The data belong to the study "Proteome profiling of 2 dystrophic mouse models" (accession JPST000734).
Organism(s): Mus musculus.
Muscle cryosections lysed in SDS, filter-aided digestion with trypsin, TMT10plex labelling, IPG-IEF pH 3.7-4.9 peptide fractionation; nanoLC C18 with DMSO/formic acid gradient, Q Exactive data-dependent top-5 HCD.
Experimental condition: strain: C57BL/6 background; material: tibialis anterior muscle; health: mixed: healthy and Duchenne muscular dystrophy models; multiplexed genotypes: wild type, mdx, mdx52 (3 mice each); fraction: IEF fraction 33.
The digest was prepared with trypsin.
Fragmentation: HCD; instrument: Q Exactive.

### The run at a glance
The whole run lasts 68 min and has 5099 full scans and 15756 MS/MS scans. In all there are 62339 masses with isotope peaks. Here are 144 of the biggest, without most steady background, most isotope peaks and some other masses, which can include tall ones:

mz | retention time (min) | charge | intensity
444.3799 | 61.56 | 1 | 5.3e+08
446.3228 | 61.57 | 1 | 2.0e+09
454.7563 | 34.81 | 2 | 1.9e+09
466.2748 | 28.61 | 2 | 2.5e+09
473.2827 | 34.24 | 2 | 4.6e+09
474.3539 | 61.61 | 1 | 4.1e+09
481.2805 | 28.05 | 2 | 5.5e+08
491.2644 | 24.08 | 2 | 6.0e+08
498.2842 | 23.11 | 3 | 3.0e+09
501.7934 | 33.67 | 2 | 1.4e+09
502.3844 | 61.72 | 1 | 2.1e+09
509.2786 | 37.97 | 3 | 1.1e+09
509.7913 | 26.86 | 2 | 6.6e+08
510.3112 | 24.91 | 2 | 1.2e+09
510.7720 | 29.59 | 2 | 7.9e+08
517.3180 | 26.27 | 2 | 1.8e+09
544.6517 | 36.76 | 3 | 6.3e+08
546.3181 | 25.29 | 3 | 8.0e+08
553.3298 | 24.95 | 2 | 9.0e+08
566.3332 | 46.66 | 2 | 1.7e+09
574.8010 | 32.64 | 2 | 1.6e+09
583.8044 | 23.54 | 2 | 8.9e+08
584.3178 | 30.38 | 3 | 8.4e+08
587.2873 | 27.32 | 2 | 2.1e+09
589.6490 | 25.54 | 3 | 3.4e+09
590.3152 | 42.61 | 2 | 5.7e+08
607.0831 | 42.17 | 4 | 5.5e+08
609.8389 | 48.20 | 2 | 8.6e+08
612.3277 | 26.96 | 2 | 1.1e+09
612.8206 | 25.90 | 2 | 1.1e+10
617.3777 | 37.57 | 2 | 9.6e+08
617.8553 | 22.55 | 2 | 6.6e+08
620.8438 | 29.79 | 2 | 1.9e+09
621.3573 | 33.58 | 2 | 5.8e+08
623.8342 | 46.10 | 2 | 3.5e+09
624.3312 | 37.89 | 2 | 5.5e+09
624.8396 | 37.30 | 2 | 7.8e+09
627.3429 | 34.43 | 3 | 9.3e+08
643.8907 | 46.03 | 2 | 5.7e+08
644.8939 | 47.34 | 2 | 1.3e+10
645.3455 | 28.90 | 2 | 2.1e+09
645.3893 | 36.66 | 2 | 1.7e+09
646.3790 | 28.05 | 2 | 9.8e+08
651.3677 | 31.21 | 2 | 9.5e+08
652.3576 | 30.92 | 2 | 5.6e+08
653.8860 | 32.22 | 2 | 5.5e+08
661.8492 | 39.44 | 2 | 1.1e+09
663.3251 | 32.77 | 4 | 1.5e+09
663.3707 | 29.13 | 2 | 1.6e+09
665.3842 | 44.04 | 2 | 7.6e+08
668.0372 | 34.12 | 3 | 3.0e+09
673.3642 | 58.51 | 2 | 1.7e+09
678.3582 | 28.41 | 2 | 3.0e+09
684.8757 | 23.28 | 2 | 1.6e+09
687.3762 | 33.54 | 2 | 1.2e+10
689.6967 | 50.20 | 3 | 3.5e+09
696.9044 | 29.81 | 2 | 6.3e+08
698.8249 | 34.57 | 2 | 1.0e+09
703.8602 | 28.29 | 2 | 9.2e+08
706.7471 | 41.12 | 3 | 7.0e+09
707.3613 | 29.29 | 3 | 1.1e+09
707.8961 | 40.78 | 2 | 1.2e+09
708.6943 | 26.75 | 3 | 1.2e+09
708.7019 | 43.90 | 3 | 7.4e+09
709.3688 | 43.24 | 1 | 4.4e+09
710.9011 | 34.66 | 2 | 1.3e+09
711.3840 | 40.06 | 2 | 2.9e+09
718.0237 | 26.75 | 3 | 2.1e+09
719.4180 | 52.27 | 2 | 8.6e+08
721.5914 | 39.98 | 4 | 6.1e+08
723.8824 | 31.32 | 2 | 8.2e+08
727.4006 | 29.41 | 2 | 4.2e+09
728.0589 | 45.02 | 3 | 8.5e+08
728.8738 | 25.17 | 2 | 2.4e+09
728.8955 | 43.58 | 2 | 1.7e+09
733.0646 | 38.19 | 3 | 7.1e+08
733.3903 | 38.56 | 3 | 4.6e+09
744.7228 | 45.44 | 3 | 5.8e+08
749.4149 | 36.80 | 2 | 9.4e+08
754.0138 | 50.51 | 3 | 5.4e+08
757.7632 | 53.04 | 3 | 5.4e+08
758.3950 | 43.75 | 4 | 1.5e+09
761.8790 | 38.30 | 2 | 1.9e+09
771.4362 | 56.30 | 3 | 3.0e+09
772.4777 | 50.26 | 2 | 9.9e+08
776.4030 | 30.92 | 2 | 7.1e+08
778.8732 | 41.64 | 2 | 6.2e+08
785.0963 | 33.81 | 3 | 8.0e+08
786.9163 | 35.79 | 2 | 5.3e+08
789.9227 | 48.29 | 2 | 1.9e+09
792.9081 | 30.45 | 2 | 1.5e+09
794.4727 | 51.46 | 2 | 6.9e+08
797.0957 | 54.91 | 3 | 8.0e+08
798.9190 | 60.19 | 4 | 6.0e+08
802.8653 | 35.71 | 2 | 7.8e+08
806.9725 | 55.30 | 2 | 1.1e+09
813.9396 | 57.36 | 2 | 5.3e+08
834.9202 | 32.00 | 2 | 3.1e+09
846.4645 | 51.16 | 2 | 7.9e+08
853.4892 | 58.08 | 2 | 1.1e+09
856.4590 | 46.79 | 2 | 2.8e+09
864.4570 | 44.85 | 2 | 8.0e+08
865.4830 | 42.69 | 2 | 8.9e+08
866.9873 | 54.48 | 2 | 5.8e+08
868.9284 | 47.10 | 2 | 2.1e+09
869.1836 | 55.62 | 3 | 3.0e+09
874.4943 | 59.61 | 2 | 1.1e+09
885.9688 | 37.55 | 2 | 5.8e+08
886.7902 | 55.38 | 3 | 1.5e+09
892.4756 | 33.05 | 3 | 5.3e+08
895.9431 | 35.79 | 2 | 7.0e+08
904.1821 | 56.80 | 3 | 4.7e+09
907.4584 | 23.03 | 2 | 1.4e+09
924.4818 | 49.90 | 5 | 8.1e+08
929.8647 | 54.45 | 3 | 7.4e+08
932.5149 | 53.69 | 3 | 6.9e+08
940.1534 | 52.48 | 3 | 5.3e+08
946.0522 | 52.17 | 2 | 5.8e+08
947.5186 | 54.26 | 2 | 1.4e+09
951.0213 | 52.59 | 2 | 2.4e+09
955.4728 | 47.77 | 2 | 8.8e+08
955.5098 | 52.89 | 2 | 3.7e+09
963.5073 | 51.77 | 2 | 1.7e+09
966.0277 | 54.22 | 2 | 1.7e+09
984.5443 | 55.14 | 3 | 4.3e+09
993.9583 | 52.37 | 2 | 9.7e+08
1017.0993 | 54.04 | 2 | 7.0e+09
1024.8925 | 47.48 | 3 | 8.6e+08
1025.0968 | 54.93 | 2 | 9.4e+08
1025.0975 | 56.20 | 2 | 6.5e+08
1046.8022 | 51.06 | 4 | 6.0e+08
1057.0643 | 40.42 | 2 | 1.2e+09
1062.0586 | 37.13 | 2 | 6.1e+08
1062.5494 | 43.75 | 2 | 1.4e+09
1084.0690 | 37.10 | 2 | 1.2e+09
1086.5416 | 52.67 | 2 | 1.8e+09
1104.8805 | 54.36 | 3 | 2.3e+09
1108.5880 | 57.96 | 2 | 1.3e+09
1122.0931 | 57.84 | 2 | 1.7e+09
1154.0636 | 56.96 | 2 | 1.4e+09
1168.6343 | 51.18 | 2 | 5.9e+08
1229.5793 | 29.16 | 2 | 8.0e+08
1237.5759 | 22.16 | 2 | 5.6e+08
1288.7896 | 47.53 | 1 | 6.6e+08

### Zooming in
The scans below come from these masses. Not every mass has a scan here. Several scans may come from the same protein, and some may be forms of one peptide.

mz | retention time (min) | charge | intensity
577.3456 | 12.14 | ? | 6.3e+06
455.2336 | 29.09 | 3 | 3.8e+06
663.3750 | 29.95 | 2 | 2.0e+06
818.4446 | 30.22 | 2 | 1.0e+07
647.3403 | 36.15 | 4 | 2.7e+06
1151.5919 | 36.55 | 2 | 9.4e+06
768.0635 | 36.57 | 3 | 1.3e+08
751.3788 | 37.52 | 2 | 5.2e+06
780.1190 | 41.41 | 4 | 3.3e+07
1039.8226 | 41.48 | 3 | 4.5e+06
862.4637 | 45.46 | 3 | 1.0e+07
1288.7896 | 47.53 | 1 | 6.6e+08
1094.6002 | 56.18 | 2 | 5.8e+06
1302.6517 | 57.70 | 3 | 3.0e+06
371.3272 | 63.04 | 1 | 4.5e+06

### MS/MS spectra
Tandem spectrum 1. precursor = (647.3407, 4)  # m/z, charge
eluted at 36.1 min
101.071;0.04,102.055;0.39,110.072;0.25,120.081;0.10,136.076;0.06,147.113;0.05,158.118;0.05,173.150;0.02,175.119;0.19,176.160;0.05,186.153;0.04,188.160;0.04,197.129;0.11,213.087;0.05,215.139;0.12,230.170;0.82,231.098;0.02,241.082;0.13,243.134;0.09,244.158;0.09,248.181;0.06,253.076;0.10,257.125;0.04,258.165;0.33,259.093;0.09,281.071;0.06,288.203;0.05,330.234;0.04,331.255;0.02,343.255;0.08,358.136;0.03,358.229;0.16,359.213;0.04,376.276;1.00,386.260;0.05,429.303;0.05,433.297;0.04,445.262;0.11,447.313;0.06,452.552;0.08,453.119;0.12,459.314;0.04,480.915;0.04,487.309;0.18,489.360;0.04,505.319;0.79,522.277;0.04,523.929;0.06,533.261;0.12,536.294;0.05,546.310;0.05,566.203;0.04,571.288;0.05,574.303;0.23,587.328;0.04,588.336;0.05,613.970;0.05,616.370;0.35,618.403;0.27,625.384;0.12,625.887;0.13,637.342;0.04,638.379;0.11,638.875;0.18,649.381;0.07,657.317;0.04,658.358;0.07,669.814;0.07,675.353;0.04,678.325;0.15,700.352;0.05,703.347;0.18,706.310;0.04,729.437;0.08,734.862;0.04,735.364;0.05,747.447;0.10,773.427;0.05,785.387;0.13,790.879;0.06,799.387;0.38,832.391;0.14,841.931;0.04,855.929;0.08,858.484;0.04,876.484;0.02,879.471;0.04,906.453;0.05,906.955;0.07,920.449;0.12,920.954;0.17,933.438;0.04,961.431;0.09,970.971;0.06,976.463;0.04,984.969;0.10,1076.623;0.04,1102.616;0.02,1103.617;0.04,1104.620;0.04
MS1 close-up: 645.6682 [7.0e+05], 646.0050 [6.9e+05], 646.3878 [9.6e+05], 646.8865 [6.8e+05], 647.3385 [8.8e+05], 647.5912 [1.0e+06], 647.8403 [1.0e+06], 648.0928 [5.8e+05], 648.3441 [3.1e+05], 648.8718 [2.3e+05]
Match: (+229.16)-QSQ(+0.98)EEETHRLEIEELEK(+229.16), probable, 95%
From: Titin (Ttn, A2ASS6)
Annotation:
  101.071 imm. Q
  102.055 imm. E
  110.072 imm. H
  213.087 int(ET-H2O)
  215.139 int(LE-CO)
  230.170 tag ion
  231.098 int(ET)
  241.082 int(Q(+0.98)E-H2O)
  243.134 int(LE)
  244.158 y_2-H2O++
  259.093 int(Q(+0.98)E)
  330.234 a_1+
  358.229 b_1+
  376.276 y_1+
  445.262 b_2+
  452.552 b_9+++
  487.309 y_2-H2O+
  505.319 y_2+
  533.261 b_11+++
  536.294 int(HRLE)
  546.310 a_3+
  574.303 b_3+
  613.970 b_13+++
  618.403 y_3+
  669.814 b_9-NH3++
  675.353 a_4+
  678.325 b_9++
  703.347 b_4+
  729.437 y_4-H2O+
  734.862 b_10++
  735.364 b_10++ isotope
  747.447 y_4+
  790.879 b_11-NH3++
  799.387 b_11++
  832.391 b_5+
  855.929 b_12++
  858.484 y_5-H2O+
  876.484 y_5+
  920.449 b_13++
  920.954 b_13++ isotope
  933.438 a_6+
  961.431 b_6+
  976.463 b_14-NH3++
  984.969 b_14++

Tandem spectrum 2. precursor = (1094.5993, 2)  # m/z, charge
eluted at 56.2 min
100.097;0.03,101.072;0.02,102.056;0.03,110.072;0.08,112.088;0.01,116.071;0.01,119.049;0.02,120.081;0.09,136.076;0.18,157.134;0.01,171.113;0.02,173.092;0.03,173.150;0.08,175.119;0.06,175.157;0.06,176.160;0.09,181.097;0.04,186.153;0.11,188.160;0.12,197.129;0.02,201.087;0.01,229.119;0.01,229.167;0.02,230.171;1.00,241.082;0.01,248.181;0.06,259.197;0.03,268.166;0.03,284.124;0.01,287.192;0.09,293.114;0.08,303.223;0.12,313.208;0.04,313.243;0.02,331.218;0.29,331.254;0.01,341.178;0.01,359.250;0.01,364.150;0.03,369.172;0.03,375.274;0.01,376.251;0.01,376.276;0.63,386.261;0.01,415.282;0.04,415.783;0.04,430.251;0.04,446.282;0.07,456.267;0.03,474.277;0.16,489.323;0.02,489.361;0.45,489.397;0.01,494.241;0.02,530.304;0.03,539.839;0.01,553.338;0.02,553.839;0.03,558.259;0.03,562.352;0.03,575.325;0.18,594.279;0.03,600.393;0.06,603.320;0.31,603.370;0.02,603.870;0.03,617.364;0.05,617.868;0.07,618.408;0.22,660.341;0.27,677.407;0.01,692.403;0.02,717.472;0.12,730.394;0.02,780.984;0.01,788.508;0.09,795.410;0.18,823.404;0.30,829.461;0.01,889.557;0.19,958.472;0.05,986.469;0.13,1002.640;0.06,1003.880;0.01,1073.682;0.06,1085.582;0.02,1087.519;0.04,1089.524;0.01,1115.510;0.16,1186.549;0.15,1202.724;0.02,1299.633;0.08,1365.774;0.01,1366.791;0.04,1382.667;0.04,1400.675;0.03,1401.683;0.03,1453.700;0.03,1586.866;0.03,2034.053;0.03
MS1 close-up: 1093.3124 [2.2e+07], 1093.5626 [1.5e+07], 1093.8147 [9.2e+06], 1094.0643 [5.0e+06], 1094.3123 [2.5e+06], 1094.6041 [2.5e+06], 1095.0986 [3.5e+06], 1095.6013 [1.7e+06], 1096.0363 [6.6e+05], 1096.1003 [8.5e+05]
Match: (+229.16)-TE(+14.02)EGYYEAITAVELK(+229.16), probable, 90%
From: Titin (Ttn, A2ASS6)
Annotation:
  102.056 imm. E
  136.076 imm. Y
  171.113 int(AV)
  173.092 int(TA)
  201.087 int(EA)
  229.119 int(VE)
  230.171 tag ion
  293.114 int(YE)
  303.223 a_1+
  331.218 b_1+
  359.250 y_1-NH3+
  364.150 int(YEA)
  376.276 y_1+
  446.282 a_2+
  456.267 b_2-H2O+
  474.277 b_2+
  489.361 y_2+
  575.325 a_3+
  600.393 y_3-H2O+
  603.320 b_3+
  618.408 y_3+
  660.341 b_4+
  717.472 y_4+
  788.508 y_5+
  795.410 a_5+
  823.404 b_5+
  889.557 y_6+
  958.472 a_6+
  986.469 b_6+
  1002.640 y_7+
  1073.682 y_8+
  1085.582 precursor-H2O++
  1087.519 a_7+
  1115.510 b_7+
  1186.549 b_8+
  1202.724 y_9+
  1299.633 b_9+
  1365.774 y_10+
  1382.667 b_10-H2O+
  1400.675 b_10+
  1401.683 b_10+ isotope
  1453.700 b_11-H2O+

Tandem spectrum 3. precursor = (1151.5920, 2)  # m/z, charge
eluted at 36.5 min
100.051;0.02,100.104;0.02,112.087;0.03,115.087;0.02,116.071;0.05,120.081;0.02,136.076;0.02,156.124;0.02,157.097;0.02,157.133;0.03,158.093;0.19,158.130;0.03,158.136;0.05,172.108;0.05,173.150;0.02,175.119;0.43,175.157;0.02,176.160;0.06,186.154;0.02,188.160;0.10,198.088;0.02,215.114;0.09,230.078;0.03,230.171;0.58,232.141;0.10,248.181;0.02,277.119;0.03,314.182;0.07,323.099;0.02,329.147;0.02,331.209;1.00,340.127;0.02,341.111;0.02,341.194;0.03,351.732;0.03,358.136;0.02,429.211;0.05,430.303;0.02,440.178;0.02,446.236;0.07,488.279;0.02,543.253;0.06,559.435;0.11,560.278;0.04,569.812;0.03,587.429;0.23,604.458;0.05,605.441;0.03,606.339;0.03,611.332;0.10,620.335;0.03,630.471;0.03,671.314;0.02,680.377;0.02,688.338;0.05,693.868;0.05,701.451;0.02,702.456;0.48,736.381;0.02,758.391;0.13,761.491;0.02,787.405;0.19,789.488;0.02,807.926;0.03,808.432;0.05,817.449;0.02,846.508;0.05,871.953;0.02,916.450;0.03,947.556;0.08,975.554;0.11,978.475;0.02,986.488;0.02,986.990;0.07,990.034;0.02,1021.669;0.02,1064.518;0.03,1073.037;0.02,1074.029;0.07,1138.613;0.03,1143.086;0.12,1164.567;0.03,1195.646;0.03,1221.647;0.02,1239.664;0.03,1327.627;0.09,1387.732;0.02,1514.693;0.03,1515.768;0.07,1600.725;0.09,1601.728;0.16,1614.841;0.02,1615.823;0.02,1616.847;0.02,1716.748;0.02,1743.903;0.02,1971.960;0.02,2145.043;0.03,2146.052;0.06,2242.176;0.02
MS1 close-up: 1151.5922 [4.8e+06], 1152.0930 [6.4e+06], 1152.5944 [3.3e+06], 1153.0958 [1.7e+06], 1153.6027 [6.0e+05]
Match: (+229.16)-K(+229.16)DSGEYTFEVQNDVGR, secure, 99%
From: Titin (Ttn, A2ASS6)
Annotation:
  112.087 imm. R-NH3
  120.081 imm. F
  136.076 imm. Y
  157.097 int(VG)
  158.093 y_1-NH3+
  175.119 y_1+
  215.114 y_2-NH3+
  230.078 int(ND)
  230.171 tag ion
  232.141 y_2+
  277.119 int(FE)
  314.182 y_3-NH3+
  329.147 int(NDV)
  331.209 y_3+
  358.136 int(QND)
  429.211 y_4-NH3+
  446.236 y_4+
  543.253 y_5-NH3+
  559.435 a_1+
  560.278 y_5+
  587.429 b_1+
  671.314 y_6-NH3+
  688.338 y_6+
  693.868 b_8++
  702.456 b_2+
  758.391 b_9++
  761.491 a_3+
  787.405 y_7+
  789.488 b_3+
  807.926 b_10++
  808.432 b_10++ isotope
  846.508 b_4+
  871.953 b_11++
  916.450 y_8+
  947.556 a_5+
  975.554 b_5+
  986.488 b_13++
  1138.613 b_6+
  1143.086 precursor-NH3++
  1164.567 y_10+
  1221.647 b_7-H2O+
  1239.664 b_7+
  1327.627 y_11+
  1515.768 b_9+
  1600.725 y_14+
  1601.728 y_14+ isotope
  1614.841 b_10+
  1971.960 b_13+

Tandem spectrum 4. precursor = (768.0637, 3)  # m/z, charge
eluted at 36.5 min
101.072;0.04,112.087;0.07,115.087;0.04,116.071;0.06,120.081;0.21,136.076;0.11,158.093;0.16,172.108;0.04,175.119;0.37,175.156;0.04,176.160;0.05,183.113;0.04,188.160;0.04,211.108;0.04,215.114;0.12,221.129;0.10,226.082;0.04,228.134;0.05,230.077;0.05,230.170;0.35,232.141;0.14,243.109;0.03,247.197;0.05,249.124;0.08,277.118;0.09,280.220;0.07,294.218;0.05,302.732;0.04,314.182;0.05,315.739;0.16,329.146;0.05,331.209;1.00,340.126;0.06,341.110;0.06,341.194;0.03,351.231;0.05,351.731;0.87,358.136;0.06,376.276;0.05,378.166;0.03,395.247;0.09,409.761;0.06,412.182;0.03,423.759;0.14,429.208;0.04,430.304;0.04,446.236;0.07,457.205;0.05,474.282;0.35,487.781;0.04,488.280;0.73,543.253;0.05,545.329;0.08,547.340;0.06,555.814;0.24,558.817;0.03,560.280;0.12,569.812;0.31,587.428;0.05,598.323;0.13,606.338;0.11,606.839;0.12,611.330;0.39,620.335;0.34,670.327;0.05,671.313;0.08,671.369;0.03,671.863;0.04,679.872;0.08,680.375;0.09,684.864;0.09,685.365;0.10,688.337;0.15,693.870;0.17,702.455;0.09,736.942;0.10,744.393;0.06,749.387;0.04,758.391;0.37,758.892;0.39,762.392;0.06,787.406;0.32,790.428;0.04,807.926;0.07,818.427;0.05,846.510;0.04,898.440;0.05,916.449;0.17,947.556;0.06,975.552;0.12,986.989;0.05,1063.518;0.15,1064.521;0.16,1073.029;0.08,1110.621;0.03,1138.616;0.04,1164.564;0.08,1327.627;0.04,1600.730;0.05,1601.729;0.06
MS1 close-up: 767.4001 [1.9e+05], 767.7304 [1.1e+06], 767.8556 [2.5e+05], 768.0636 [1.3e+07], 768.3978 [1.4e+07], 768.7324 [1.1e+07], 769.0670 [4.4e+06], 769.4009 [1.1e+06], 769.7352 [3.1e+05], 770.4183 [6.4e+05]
The same neutral mass as scan 3, at another charge and at about the same time. The peaks in common include that scan's y_4+, y_5+, y_6+, y_7+, y_8+, y_10+, y_11+ and y_14+.
Match: (+229.16)-K(+229.16)DSGEYTFEVQNDVGR, secure, 99%
From: Titin (Ttn, A2ASS6)
Annotation:
  101.072 imm. Q
  112.087 imm. R-NH3
  120.081 imm. F
  136.076 imm. Y
  158.093 y_1-NH3+
  175.119 y_1+
  215.114 y_2-NH3+
  221.129 int(TF-CO)
  228.134 int(VQ)
  230.077 int(ND)
  230.170 tag ion
  232.141 y_2+
  243.109 int(QN)
  249.124 int(TF)
  277.118 int(FE)
  294.218 b_1++
  314.182 y_3-NH3+
  329.146 int(NDV)
  331.209 y_3+
  351.731 b_2++
  358.136 int(QND)
  378.166 int(TFE)
  395.247 b_3++
  423.759 b_4++
  429.208 y_4-NH3+
  446.236 y_4+
  457.205 int(VQND)
  488.280 b_5++
  543.253 y_5-NH3+
  560.280 y_5+
  569.812 b_6++
  587.428 b_1+
  611.330 b_7-H2O++
  620.335 b_7++
  670.327 y_6-H2O+
  671.313 y_6-NH3+
  684.864 b_8-H2O++
  685.365 b_8-H2O++ isotope
  688.337 y_6+
  693.870 b_8++
  702.455 b_2+
  749.387 b_9-H2O++
  758.391 b_9++
  758.892 b_9++ isotope
  762.392 precursor-NH3+++
  787.406 y_7+
  807.926 b_10++
  846.510 b_4+
  898.440 y_8-H2O+
  916.449 y_8+
  947.556 a_5+
  975.552 b_5+
  1063.518 y_9+
  1064.521 y_9+ isotope
  1110.621 a_6+
  1138.616 b_6+
  1164.564 y_10+
  1327.627 y_11+
  1600.730 y_14+
  1601.729 y_14+ isotope

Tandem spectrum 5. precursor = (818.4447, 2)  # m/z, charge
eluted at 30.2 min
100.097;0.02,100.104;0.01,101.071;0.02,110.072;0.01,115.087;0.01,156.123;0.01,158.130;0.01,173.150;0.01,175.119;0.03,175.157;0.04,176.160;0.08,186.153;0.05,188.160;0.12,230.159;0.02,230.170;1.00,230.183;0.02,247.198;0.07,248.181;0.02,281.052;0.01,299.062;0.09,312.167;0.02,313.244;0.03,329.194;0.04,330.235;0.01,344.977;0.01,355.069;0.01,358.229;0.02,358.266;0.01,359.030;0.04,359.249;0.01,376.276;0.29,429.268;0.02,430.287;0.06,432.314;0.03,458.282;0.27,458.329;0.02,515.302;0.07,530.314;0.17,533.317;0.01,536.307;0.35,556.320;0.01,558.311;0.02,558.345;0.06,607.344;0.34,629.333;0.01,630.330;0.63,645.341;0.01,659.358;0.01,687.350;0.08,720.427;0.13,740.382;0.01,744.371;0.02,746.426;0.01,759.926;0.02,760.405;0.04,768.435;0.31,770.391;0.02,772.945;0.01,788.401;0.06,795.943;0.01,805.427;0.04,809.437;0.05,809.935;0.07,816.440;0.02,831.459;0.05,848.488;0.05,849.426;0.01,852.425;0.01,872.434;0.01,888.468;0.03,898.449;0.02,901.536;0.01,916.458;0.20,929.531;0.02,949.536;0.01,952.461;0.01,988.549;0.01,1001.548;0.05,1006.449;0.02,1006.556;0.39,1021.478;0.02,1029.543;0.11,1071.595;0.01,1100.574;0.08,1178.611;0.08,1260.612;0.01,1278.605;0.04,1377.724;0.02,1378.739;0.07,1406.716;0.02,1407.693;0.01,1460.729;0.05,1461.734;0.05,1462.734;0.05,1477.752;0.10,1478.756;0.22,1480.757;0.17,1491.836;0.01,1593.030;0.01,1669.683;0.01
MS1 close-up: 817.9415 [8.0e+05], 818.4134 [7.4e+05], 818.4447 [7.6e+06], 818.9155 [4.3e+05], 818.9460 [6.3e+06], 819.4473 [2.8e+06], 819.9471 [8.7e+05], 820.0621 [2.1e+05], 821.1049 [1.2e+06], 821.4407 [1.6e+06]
Match: (+229.16)-K(+100.02)GDGTQLAC(+57.02)K(+229.16), probable, 90%
From: Titin (Ttn, A2ASS6)
Annotation:
  101.071 imm. Q
  230.170 tag ion
  358.266 y_1-H2O+
  359.249 y_1-NH3+
  376.276 y_1+
  430.287 a_1+
  458.282 b_1+
  515.302 b_2+
  536.307 y_2+
  607.344 y_3+
  630.330 b_3+
  659.358 a_4+
  687.350 b_4+
  720.427 y_4+
  760.405 a_5+
  770.391 b_5-H2O+
  788.401 b_5+
  809.437 precursor-H2O++
  809.935 precursor-NH3++
  831.459 y_5-NH3+
  848.488 y_5+
  888.468 a_6+
  898.449 b_6-H2O+
  916.458 b_6+
  949.536 y_6+
  988.549 y_7-H2O+
  1001.548 a_7+
  1006.556 y_7+
  1029.543 b_7+
  1100.574 b_8+
  1178.611 y_9+
  1260.612 b_9+

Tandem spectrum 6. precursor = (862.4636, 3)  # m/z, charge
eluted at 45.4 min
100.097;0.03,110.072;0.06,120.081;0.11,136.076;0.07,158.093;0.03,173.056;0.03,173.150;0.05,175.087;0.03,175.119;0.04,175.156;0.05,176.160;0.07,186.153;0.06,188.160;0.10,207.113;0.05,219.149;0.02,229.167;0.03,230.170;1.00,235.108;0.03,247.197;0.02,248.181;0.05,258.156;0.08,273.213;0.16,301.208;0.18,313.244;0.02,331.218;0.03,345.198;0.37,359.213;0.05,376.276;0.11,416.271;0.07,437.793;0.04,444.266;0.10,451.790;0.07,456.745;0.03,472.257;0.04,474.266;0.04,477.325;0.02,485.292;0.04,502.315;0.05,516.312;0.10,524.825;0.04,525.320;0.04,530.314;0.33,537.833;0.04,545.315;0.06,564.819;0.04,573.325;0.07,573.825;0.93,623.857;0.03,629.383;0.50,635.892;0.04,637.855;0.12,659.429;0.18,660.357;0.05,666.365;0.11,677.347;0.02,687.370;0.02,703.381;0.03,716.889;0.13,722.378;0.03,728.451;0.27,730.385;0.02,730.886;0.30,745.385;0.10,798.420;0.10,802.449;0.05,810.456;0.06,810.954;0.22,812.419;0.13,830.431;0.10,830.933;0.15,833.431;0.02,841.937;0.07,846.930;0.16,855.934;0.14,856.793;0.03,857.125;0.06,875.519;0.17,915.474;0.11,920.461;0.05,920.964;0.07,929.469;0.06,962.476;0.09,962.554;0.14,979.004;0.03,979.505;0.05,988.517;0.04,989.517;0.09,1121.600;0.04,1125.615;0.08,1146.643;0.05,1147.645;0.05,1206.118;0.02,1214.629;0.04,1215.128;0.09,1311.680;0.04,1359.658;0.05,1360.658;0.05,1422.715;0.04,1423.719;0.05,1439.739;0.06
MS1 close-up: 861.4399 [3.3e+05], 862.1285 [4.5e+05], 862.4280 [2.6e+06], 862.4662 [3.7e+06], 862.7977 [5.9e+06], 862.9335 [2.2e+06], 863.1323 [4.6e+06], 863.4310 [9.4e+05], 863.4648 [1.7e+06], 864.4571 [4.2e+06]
Match: (+229.16)-DVTK(+229.16)EDQGEYSFVVD(-18.01)GK(+229.16), probable, 90%
From: Titin (Ttn, A2ASS6)
Annotation:
  120.081 imm. F
  136.076 imm. Y
  207.113 int(SF-CO)
  230.170 tag ion
  235.108 int(SF)
  345.198 b_1+
  376.276 y_1+
  416.271 a_2+
  444.266 b_2+
  451.790 b_4++
  516.312 b_5++
  530.314 y_3+
  545.315 b_3+
  564.819 b_6-H2O++
  573.825 b_6++
  629.383 y_4+
  637.855 b_7++
  666.365 b_8++
  703.381 int(TK(+229.16)ED)
  722.378 b_9-NH3++
  728.451 y_5+
  730.886 b_9++
  812.419 b_10++
  846.930 b_11-H2O++
  855.934 b_11++
  856.793 precursor-NH3+++
  857.125 precursor-NH3+++ isotope
  875.519 y_6+
  920.461 b_12-H2O++
  920.964 b_12-NH3++
  929.469 b_12++
  962.554 y_7+
  979.004 b_13++
  979.505 b_13++ isotope
  1125.615 y_8+
  1146.643 b_6+
  1147.645 b_6+ isotope
  1311.680 y_10+
  1422.715 y_11-NH3+
  1423.719 y_11-NH3+ isotope
  1439.739 y_11+

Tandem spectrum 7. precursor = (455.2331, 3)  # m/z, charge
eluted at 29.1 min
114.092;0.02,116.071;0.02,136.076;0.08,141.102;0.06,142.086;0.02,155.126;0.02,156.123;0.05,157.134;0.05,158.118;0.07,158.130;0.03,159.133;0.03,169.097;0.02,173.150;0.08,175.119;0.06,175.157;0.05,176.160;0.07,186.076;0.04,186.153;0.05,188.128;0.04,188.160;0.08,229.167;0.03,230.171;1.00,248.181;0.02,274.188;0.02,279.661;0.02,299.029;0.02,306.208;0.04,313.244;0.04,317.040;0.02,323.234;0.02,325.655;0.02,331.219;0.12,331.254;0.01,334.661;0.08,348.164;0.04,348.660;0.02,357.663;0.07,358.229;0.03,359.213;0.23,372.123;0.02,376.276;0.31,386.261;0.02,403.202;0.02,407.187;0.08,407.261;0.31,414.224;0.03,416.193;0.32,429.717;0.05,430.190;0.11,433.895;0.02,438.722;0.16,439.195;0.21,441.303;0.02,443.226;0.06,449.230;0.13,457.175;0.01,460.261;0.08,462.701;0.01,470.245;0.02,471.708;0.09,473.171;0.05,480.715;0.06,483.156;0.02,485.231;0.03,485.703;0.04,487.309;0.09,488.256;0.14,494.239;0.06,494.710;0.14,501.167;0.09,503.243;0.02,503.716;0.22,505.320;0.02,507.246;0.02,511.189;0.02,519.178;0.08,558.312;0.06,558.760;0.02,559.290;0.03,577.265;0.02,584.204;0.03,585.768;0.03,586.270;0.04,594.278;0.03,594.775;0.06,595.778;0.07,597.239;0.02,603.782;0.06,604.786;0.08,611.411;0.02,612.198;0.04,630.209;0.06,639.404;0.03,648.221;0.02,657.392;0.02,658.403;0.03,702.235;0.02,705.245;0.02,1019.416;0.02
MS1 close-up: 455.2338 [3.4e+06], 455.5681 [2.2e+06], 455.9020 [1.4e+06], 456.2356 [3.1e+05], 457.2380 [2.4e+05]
Match: none found

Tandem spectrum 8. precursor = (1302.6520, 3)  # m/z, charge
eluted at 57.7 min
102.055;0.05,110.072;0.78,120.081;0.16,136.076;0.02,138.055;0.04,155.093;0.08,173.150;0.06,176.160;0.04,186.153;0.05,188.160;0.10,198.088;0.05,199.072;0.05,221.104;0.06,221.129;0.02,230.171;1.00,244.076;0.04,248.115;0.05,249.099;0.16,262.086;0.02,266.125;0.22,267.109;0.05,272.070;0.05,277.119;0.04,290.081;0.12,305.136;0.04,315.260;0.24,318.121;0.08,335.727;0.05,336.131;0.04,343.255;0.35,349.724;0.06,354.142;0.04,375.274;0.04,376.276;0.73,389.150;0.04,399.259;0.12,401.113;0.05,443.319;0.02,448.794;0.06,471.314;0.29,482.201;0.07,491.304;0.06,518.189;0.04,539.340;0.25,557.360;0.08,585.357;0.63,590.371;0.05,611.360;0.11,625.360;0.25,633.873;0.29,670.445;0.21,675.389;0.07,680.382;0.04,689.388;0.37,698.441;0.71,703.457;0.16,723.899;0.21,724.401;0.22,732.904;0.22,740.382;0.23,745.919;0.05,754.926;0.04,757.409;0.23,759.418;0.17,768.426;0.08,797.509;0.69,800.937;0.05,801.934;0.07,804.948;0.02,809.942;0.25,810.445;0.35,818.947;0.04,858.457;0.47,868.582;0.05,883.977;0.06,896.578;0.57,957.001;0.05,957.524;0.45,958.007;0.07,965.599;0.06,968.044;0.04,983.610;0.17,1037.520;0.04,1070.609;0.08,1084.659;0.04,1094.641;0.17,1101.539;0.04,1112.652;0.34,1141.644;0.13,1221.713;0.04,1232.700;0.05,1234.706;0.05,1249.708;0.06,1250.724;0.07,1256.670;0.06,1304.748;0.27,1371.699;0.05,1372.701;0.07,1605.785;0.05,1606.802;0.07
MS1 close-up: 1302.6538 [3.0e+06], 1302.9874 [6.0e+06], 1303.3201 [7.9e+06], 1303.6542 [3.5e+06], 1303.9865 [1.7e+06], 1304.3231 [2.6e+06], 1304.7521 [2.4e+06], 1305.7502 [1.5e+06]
Match: (+229.16)-IQNIVVSEHQSATFEC(+57.02)EVSFDDAIVTW(+31.99)YK(+229.16), probable, 90%
From: Titin (Ttn, A2ASS6)
Annotation:
  102.055 imm. E
  110.072 imm. H
  120.081 imm. F
  136.076 imm. Y
  230.171 tag ion
  249.099 int(EH-H2O)
  262.086 int(EC(+57.02)-CO)
  266.125 int(HQ)
  267.109 int(EH)
  272.070 int(EC(+57.02)-H2O)
  277.119 int(FE)
  290.081 int(EC(+57.02))
  315.260 a_1+
  336.131 int(SEH-H2O)
  343.255 b_1+
  354.142 int(SEH)
  376.276 y_1+
  389.150 int(C(+57.02)EV)
  399.259 int(IVVS)
  443.319 a_2+
  471.314 b_2+
  482.201 int(SEHQ)
  518.189 int(EC(+57.02)EV)
  539.340 y_2+
  557.360 a_3+
  585.357 b_3+
  625.360 b_9++
  670.445 a_4+
  680.382 b_10-H2O++
  689.388 b_10++
  698.441 b_4+
  723.899 b_11-H2O++
  724.401 b_11-H2O++ isotope
  732.904 b_11++
  740.382 y_3-NH3+
  757.409 y_3+
  759.418 b_12-H2O++
  768.426 b_12++
  797.509 b_5+
  809.942 b_13-H2O++
  810.445 b_13-H2O++ isotope
  818.947 b_13++
  858.457 y_4+
  868.582 a_6+
  883.977 b_14-NH3++
  896.578 b_6+
  957.001 b_15++
  957.524 y_5+
  965.599 b_7-H2O+
  983.610 b_7+
  1070.609 y_6+
  1084.659 a_8+
  1094.641 b_8-H2O+
  1101.539 b_17++
  1112.652 b_8+
  1141.644 y_7+
  1221.713 a_9+
  1249.708 b_9+
  1256.670 y_8+
  1371.699 y_9+
  1372.701 y_9+ isotope

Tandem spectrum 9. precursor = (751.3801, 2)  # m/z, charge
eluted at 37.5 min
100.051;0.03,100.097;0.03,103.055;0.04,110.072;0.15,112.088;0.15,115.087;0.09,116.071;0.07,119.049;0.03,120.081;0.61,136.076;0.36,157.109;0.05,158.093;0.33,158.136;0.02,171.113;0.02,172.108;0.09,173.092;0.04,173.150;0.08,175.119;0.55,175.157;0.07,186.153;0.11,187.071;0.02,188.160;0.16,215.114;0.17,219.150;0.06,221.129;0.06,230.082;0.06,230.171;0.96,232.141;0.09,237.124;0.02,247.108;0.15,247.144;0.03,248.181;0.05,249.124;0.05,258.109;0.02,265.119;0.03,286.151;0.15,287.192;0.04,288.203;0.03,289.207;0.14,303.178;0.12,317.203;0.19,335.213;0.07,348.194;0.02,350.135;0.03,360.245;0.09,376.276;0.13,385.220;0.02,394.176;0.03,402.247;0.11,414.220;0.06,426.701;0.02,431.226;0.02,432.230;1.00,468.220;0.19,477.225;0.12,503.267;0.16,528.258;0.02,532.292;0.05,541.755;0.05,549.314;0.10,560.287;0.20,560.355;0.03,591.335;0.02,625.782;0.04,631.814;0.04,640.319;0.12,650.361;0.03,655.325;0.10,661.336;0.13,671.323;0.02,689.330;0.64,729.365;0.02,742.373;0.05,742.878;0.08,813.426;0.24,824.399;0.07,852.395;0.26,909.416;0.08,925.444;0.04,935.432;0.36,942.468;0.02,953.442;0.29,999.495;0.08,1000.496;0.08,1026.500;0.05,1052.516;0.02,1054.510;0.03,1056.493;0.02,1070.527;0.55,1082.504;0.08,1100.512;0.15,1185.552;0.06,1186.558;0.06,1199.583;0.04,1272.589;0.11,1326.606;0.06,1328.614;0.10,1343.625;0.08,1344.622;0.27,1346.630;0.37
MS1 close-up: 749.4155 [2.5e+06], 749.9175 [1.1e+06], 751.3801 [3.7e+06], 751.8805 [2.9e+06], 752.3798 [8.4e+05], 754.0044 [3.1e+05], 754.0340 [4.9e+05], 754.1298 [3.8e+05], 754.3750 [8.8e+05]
Match: (+229.16)-SDAGEYTFVAGR, secure, 99%
From: Titin (Ttn, A2ASS6)
Annotation:
  112.088 imm. R-NH3
  120.081 imm. F
  136.076 imm. Y
  157.109 y_1-H2O+
  158.093 y_1-NH3+
  171.113 int(VA)
  175.119 y_1+
  187.071 int(DA)
  215.114 y_2-NH3+
  219.150 int(FV-CO)
  221.129 int(TF-CO)
  230.171 tag ion
  232.141 y_2+
  237.124 int(YT-CO)
  247.108 int(YT-H2O)
  247.144 int(FV)
  249.124 int(TF)
  258.109 int(AGE)
  265.119 int(YT)
  286.151 y_3-NH3+
  289.207 a_1+
  303.178 y_3+
  317.203 b_1+
  348.194 int(TFV)
  350.135 int(GEY)
  385.220 y_4-NH3+
  402.247 y_4+
  414.220 b_2-H2O+
  432.230 b_2+
  503.267 b_3+
  532.292 y_5-NH3+
  549.314 y_5+
  560.287 b_4+
  650.361 y_6+
  661.336 a_5+
  671.323 b_5-H2O+
  689.330 b_5+
  742.373 precursor-H2O++
  742.878 precursor-H2O++ isotope
  813.426 y_7+
  824.399 a_6+
  852.395 b_6+
  925.444 y_8-NH3+
  935.432 b_7-H2O+
  942.468 y_8+
  953.442 b_7+
  999.495 y_9+
  1000.496 y_9+ isotope
  1052.516 y_10-H2O+
  1070.527 y_10+
  1082.504 b_8-H2O+
  1100.512 b_8+
  1185.552 y_11+
  1186.558 y_11+ isotope
  1199.583 b_9+

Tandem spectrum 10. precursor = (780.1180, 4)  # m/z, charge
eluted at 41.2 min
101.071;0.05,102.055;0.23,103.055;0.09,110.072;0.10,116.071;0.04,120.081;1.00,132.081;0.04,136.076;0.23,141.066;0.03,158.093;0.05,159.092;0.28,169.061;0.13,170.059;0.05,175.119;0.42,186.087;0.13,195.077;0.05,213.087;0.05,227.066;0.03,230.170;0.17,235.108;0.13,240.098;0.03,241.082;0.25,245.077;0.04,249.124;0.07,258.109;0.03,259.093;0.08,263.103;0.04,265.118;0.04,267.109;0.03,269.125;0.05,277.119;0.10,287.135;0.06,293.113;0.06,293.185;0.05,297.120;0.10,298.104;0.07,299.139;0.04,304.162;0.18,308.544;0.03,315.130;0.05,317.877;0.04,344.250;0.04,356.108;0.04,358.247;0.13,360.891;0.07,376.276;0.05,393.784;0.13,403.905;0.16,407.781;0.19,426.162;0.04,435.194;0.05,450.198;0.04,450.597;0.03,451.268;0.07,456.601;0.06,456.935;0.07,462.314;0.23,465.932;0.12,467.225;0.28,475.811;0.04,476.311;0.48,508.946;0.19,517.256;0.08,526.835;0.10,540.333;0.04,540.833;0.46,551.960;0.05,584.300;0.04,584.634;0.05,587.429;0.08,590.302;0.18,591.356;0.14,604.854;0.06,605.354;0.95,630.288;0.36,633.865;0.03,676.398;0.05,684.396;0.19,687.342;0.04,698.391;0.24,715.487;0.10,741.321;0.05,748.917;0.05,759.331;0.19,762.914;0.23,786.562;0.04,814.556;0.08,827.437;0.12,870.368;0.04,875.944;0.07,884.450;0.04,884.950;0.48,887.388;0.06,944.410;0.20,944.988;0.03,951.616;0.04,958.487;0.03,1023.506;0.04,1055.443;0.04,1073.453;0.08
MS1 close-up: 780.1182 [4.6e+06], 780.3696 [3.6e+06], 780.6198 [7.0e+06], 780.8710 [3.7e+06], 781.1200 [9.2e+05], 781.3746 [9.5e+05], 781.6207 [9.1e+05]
Match: (+229.16)-K(+229.16)QVHEEWEEDFEEGQEYYER, secure, 99%
From: Titin (Ttn, A2ASS6)
Annotation:
  101.071 imm. Q
  102.055 imm. E
  110.072 imm. H
  120.081 imm. F
  136.076 imm. Y
  158.093 y_1-NH3+
  159.092 imm. W
  175.119 y_1+
  186.087 int(GQ)
  227.066 int(ED-H2O)
  230.170 tag ion
  235.108 int(DF-CO)
  240.098 int(QE-H2O)
  241.082 int(EE-H2O)
  245.077 int(ED)
  249.124 int(FE-CO)
  258.109 int(QE)
  259.093 int(EE)
  263.103 int(DF)
  265.118 int(EY-CO)
  267.109 int(HE)
  277.119 int(FE)
  287.135 y_2-NH3+
  293.113 int(EY)
  297.120 int(EGQ-H2O)
  304.162 y_2+
  315.130 int(EGQ)
  317.877 b_4+++
  358.247 b_2++
  360.891 b_5+++
  403.905 b_6+++
  407.781 b_3++
  435.194 y_6-H2O++
  450.198 y_3-NH3+
  465.932 b_7+++
  467.225 y_3+
  476.311 b_4++
  508.946 b_8+++
  540.833 b_5++
  551.960 b_9+++
  587.429 b_1+
  590.302 b_10+++
  605.354 b_6++
  630.288 y_4+
  698.391 b_7++
  715.487 b_2+
  741.321 y_5-H2O+
  759.331 y_5+
  762.914 b_8++
  786.562 a_3+
  814.556 b_3+
  827.437 b_9++
  870.368 y_6-NH3+
  875.944 b_10-H2O++
  884.950 b_10++
  887.388 y_6+
  944.410 y_7+
  951.616 b_4+
  958.487 b_11++
  1055.443 y_8-H2O+
  1073.453 y_8+

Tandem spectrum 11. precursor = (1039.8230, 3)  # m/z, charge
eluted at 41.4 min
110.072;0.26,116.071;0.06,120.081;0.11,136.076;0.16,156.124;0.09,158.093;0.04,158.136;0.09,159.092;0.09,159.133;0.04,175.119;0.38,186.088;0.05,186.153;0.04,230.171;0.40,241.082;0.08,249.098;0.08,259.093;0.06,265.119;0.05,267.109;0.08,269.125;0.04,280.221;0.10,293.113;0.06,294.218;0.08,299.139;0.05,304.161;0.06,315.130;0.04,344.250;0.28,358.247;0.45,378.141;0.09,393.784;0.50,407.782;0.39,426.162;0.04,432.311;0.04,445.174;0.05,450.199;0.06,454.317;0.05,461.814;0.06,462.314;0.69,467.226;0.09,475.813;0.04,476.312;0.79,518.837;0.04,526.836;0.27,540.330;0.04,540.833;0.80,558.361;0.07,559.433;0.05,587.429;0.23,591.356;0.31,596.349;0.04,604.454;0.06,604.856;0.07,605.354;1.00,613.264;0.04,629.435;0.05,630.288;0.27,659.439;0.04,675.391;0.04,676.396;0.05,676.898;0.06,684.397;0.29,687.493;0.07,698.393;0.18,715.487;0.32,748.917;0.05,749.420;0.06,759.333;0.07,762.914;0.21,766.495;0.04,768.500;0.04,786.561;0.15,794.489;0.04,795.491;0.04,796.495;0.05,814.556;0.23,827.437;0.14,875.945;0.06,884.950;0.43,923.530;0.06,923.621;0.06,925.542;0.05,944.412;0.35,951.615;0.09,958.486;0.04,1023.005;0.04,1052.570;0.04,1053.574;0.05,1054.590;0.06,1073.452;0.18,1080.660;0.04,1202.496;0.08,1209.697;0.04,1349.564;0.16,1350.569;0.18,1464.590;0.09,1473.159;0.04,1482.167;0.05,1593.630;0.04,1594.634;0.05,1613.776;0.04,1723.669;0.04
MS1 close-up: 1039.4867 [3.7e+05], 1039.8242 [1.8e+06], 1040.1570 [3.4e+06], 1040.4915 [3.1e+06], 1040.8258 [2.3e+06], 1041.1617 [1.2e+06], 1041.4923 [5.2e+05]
Same neutral mass as scan 10, at another charge and at about the same time. Recurring here: that scan's b_11++, y_1+, y_2+, y_3+, y_4+, y_5+, y_7+ and y_8+.
Match: (+229.16)-K(+229.16)QVHEEWEEDFEEGQEYYER, secure, 99%
From: Titin (Ttn, A2ASS6)
Annotation:
  110.072 imm. H
  120.081 imm. F
  136.076 imm. Y
  158.093 y_1-NH3+
  159.092 imm. W
  175.119 y_1+
  186.088 int(GQ)
  230.171 tag ion
  241.082 int(EE-H2O)
  249.098 int(HE-H2O)
  259.093 int(EE)
  265.119 int(EY-CO)
  267.109 int(HE)
  293.113 int(EY)
  294.218 b_1++
  304.161 y_2+
  315.130 int(EGQ)
  358.247 b_2++
  407.782 b_3++
  445.174 int(EEW)
  450.199 y_3-NH3+
  467.226 y_3+
  476.312 b_4++
  540.833 b_5++
  559.433 a_1+
  587.429 b_1+
  596.349 b_6-H2O++
  605.354 b_6++
  613.264 y_4-NH3+
  630.288 y_4+
  687.493 a_2+
  698.393 b_7++
  715.487 b_2+
  759.333 y_5+
  762.914 b_8++
  786.561 a_3+
  814.556 b_3+
  827.437 b_9++
  875.945 b_10-H2O++
  884.950 b_10++
  923.621 a_4+
  944.412 y_7+
  951.615 b_4+
  958.486 b_11++
  1023.005 b_12++
  1073.452 y_8+
  1080.660 b_5+
  1202.496 y_9+
  1209.697 b_6+
  1349.564 y_10+
  1350.569 y_10+ isotope
  1464.590 y_11+
  1593.630 y_12+
  1594.634 y_12+ isotope

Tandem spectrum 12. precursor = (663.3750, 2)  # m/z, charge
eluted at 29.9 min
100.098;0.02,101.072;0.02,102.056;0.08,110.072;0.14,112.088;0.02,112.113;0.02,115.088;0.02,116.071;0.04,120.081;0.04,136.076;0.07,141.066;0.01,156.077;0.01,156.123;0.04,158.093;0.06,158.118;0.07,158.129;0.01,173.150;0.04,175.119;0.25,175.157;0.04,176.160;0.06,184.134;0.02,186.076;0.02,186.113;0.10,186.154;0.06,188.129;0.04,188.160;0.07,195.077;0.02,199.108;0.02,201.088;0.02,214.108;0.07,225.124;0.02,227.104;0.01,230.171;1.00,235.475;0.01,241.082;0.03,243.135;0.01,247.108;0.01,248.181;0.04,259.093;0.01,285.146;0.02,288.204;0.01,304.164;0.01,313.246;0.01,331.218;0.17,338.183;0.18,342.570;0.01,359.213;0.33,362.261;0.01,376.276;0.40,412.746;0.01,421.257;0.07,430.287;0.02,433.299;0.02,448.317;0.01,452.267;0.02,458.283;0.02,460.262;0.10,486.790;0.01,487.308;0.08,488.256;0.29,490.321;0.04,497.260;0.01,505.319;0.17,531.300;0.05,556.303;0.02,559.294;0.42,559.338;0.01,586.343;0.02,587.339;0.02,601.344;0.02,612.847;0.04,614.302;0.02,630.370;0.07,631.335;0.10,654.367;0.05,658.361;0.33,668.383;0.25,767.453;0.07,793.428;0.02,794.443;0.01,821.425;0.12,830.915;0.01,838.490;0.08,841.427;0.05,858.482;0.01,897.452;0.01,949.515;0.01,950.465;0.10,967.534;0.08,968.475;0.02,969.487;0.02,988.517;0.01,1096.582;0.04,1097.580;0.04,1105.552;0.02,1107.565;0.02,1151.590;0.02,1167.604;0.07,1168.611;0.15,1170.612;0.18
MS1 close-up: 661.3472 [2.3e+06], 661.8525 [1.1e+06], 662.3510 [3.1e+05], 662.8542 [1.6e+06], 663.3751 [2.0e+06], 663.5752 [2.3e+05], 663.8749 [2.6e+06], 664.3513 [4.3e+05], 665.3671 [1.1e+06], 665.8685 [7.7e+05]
Match: (+229.16)-EEAVYEK(+229.16), secure, 99%
From: Titin (Ttn, A2ASS6)
Annotation:
  102.056 imm. E
  136.076 imm. Y
  201.088 int(EA)
  230.171 tag ion
  331.218 a_1+
  359.213 b_1+
  376.276 y_1+
  460.262 a_2+
  487.308 y_2-H2O+
  488.256 b_2+
  505.319 y_2+
  531.300 a_3+
  559.294 b_3+
  630.370 a_4+
  654.367 precursor-H2O++
  658.361 b_4+
  668.383 y_3+
  767.453 y_4+
  793.428 a_5+
  821.425 b_5+
  838.490 y_5+
  949.515 y_6-H2O+
  950.465 b_6+
  967.534 y_6+

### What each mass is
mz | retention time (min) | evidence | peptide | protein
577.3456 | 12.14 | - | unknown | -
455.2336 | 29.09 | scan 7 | unknown | -
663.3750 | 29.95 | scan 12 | (+229.16)-EEAVYEK(+229.16) | Ttn
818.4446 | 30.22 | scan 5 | (+229.16)-K(+100.02)GDGTQLAC(+57.02)K(+229.16) | Ttn
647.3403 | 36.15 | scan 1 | (+229.16)-QSQ(+0.98)EEETHRLEIEELEK(+229.16) | Ttn
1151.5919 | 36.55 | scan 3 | (+229.16)-K(+229.16)DSGEYTFEVQNDVGR | Ttn
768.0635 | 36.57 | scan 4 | (+229.16)-K(+229.16)DSGEYTFEVQNDVGR | Ttn
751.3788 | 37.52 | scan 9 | (+229.16)-SDAGEYTFVAGR | Ttn
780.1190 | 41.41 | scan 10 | (+229.16)-K(+229.16)QVHEEWEEDFEEGQEYYER | Ttn
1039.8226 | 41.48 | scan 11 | (+229.16)-K(+229.16)QVHEEWEEDFEEGQEYYER | Ttn
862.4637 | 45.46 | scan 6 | (+229.16)-DVTK(+229.16)EDQGEYSFVVD(-18.01)GK(+229.16) | Ttn
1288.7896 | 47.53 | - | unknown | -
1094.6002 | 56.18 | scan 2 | (+229.16)-TE(+14.02)EGYYEAITAVELK(+229.16) | Ttn
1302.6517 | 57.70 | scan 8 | (+229.16)-IQNIVVSEHQSATFEC(+57.02)EVSFDDAIVTW(+31.99)YK(+229.16) | Ttn
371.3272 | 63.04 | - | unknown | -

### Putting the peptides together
- Scans 1, 2, 3, 4, 5, 6, 8, 9, 10, 11 and 12: 9 peptides of Titin (Ttn, A2ASS6). These scans cover residues 2011-2025, 2333-2349, 3219-3230, 5201-5210, 5532-5547, 9503-9519, 9728-9756, 9947-9953 and 9997-10016 of its 35213 residues.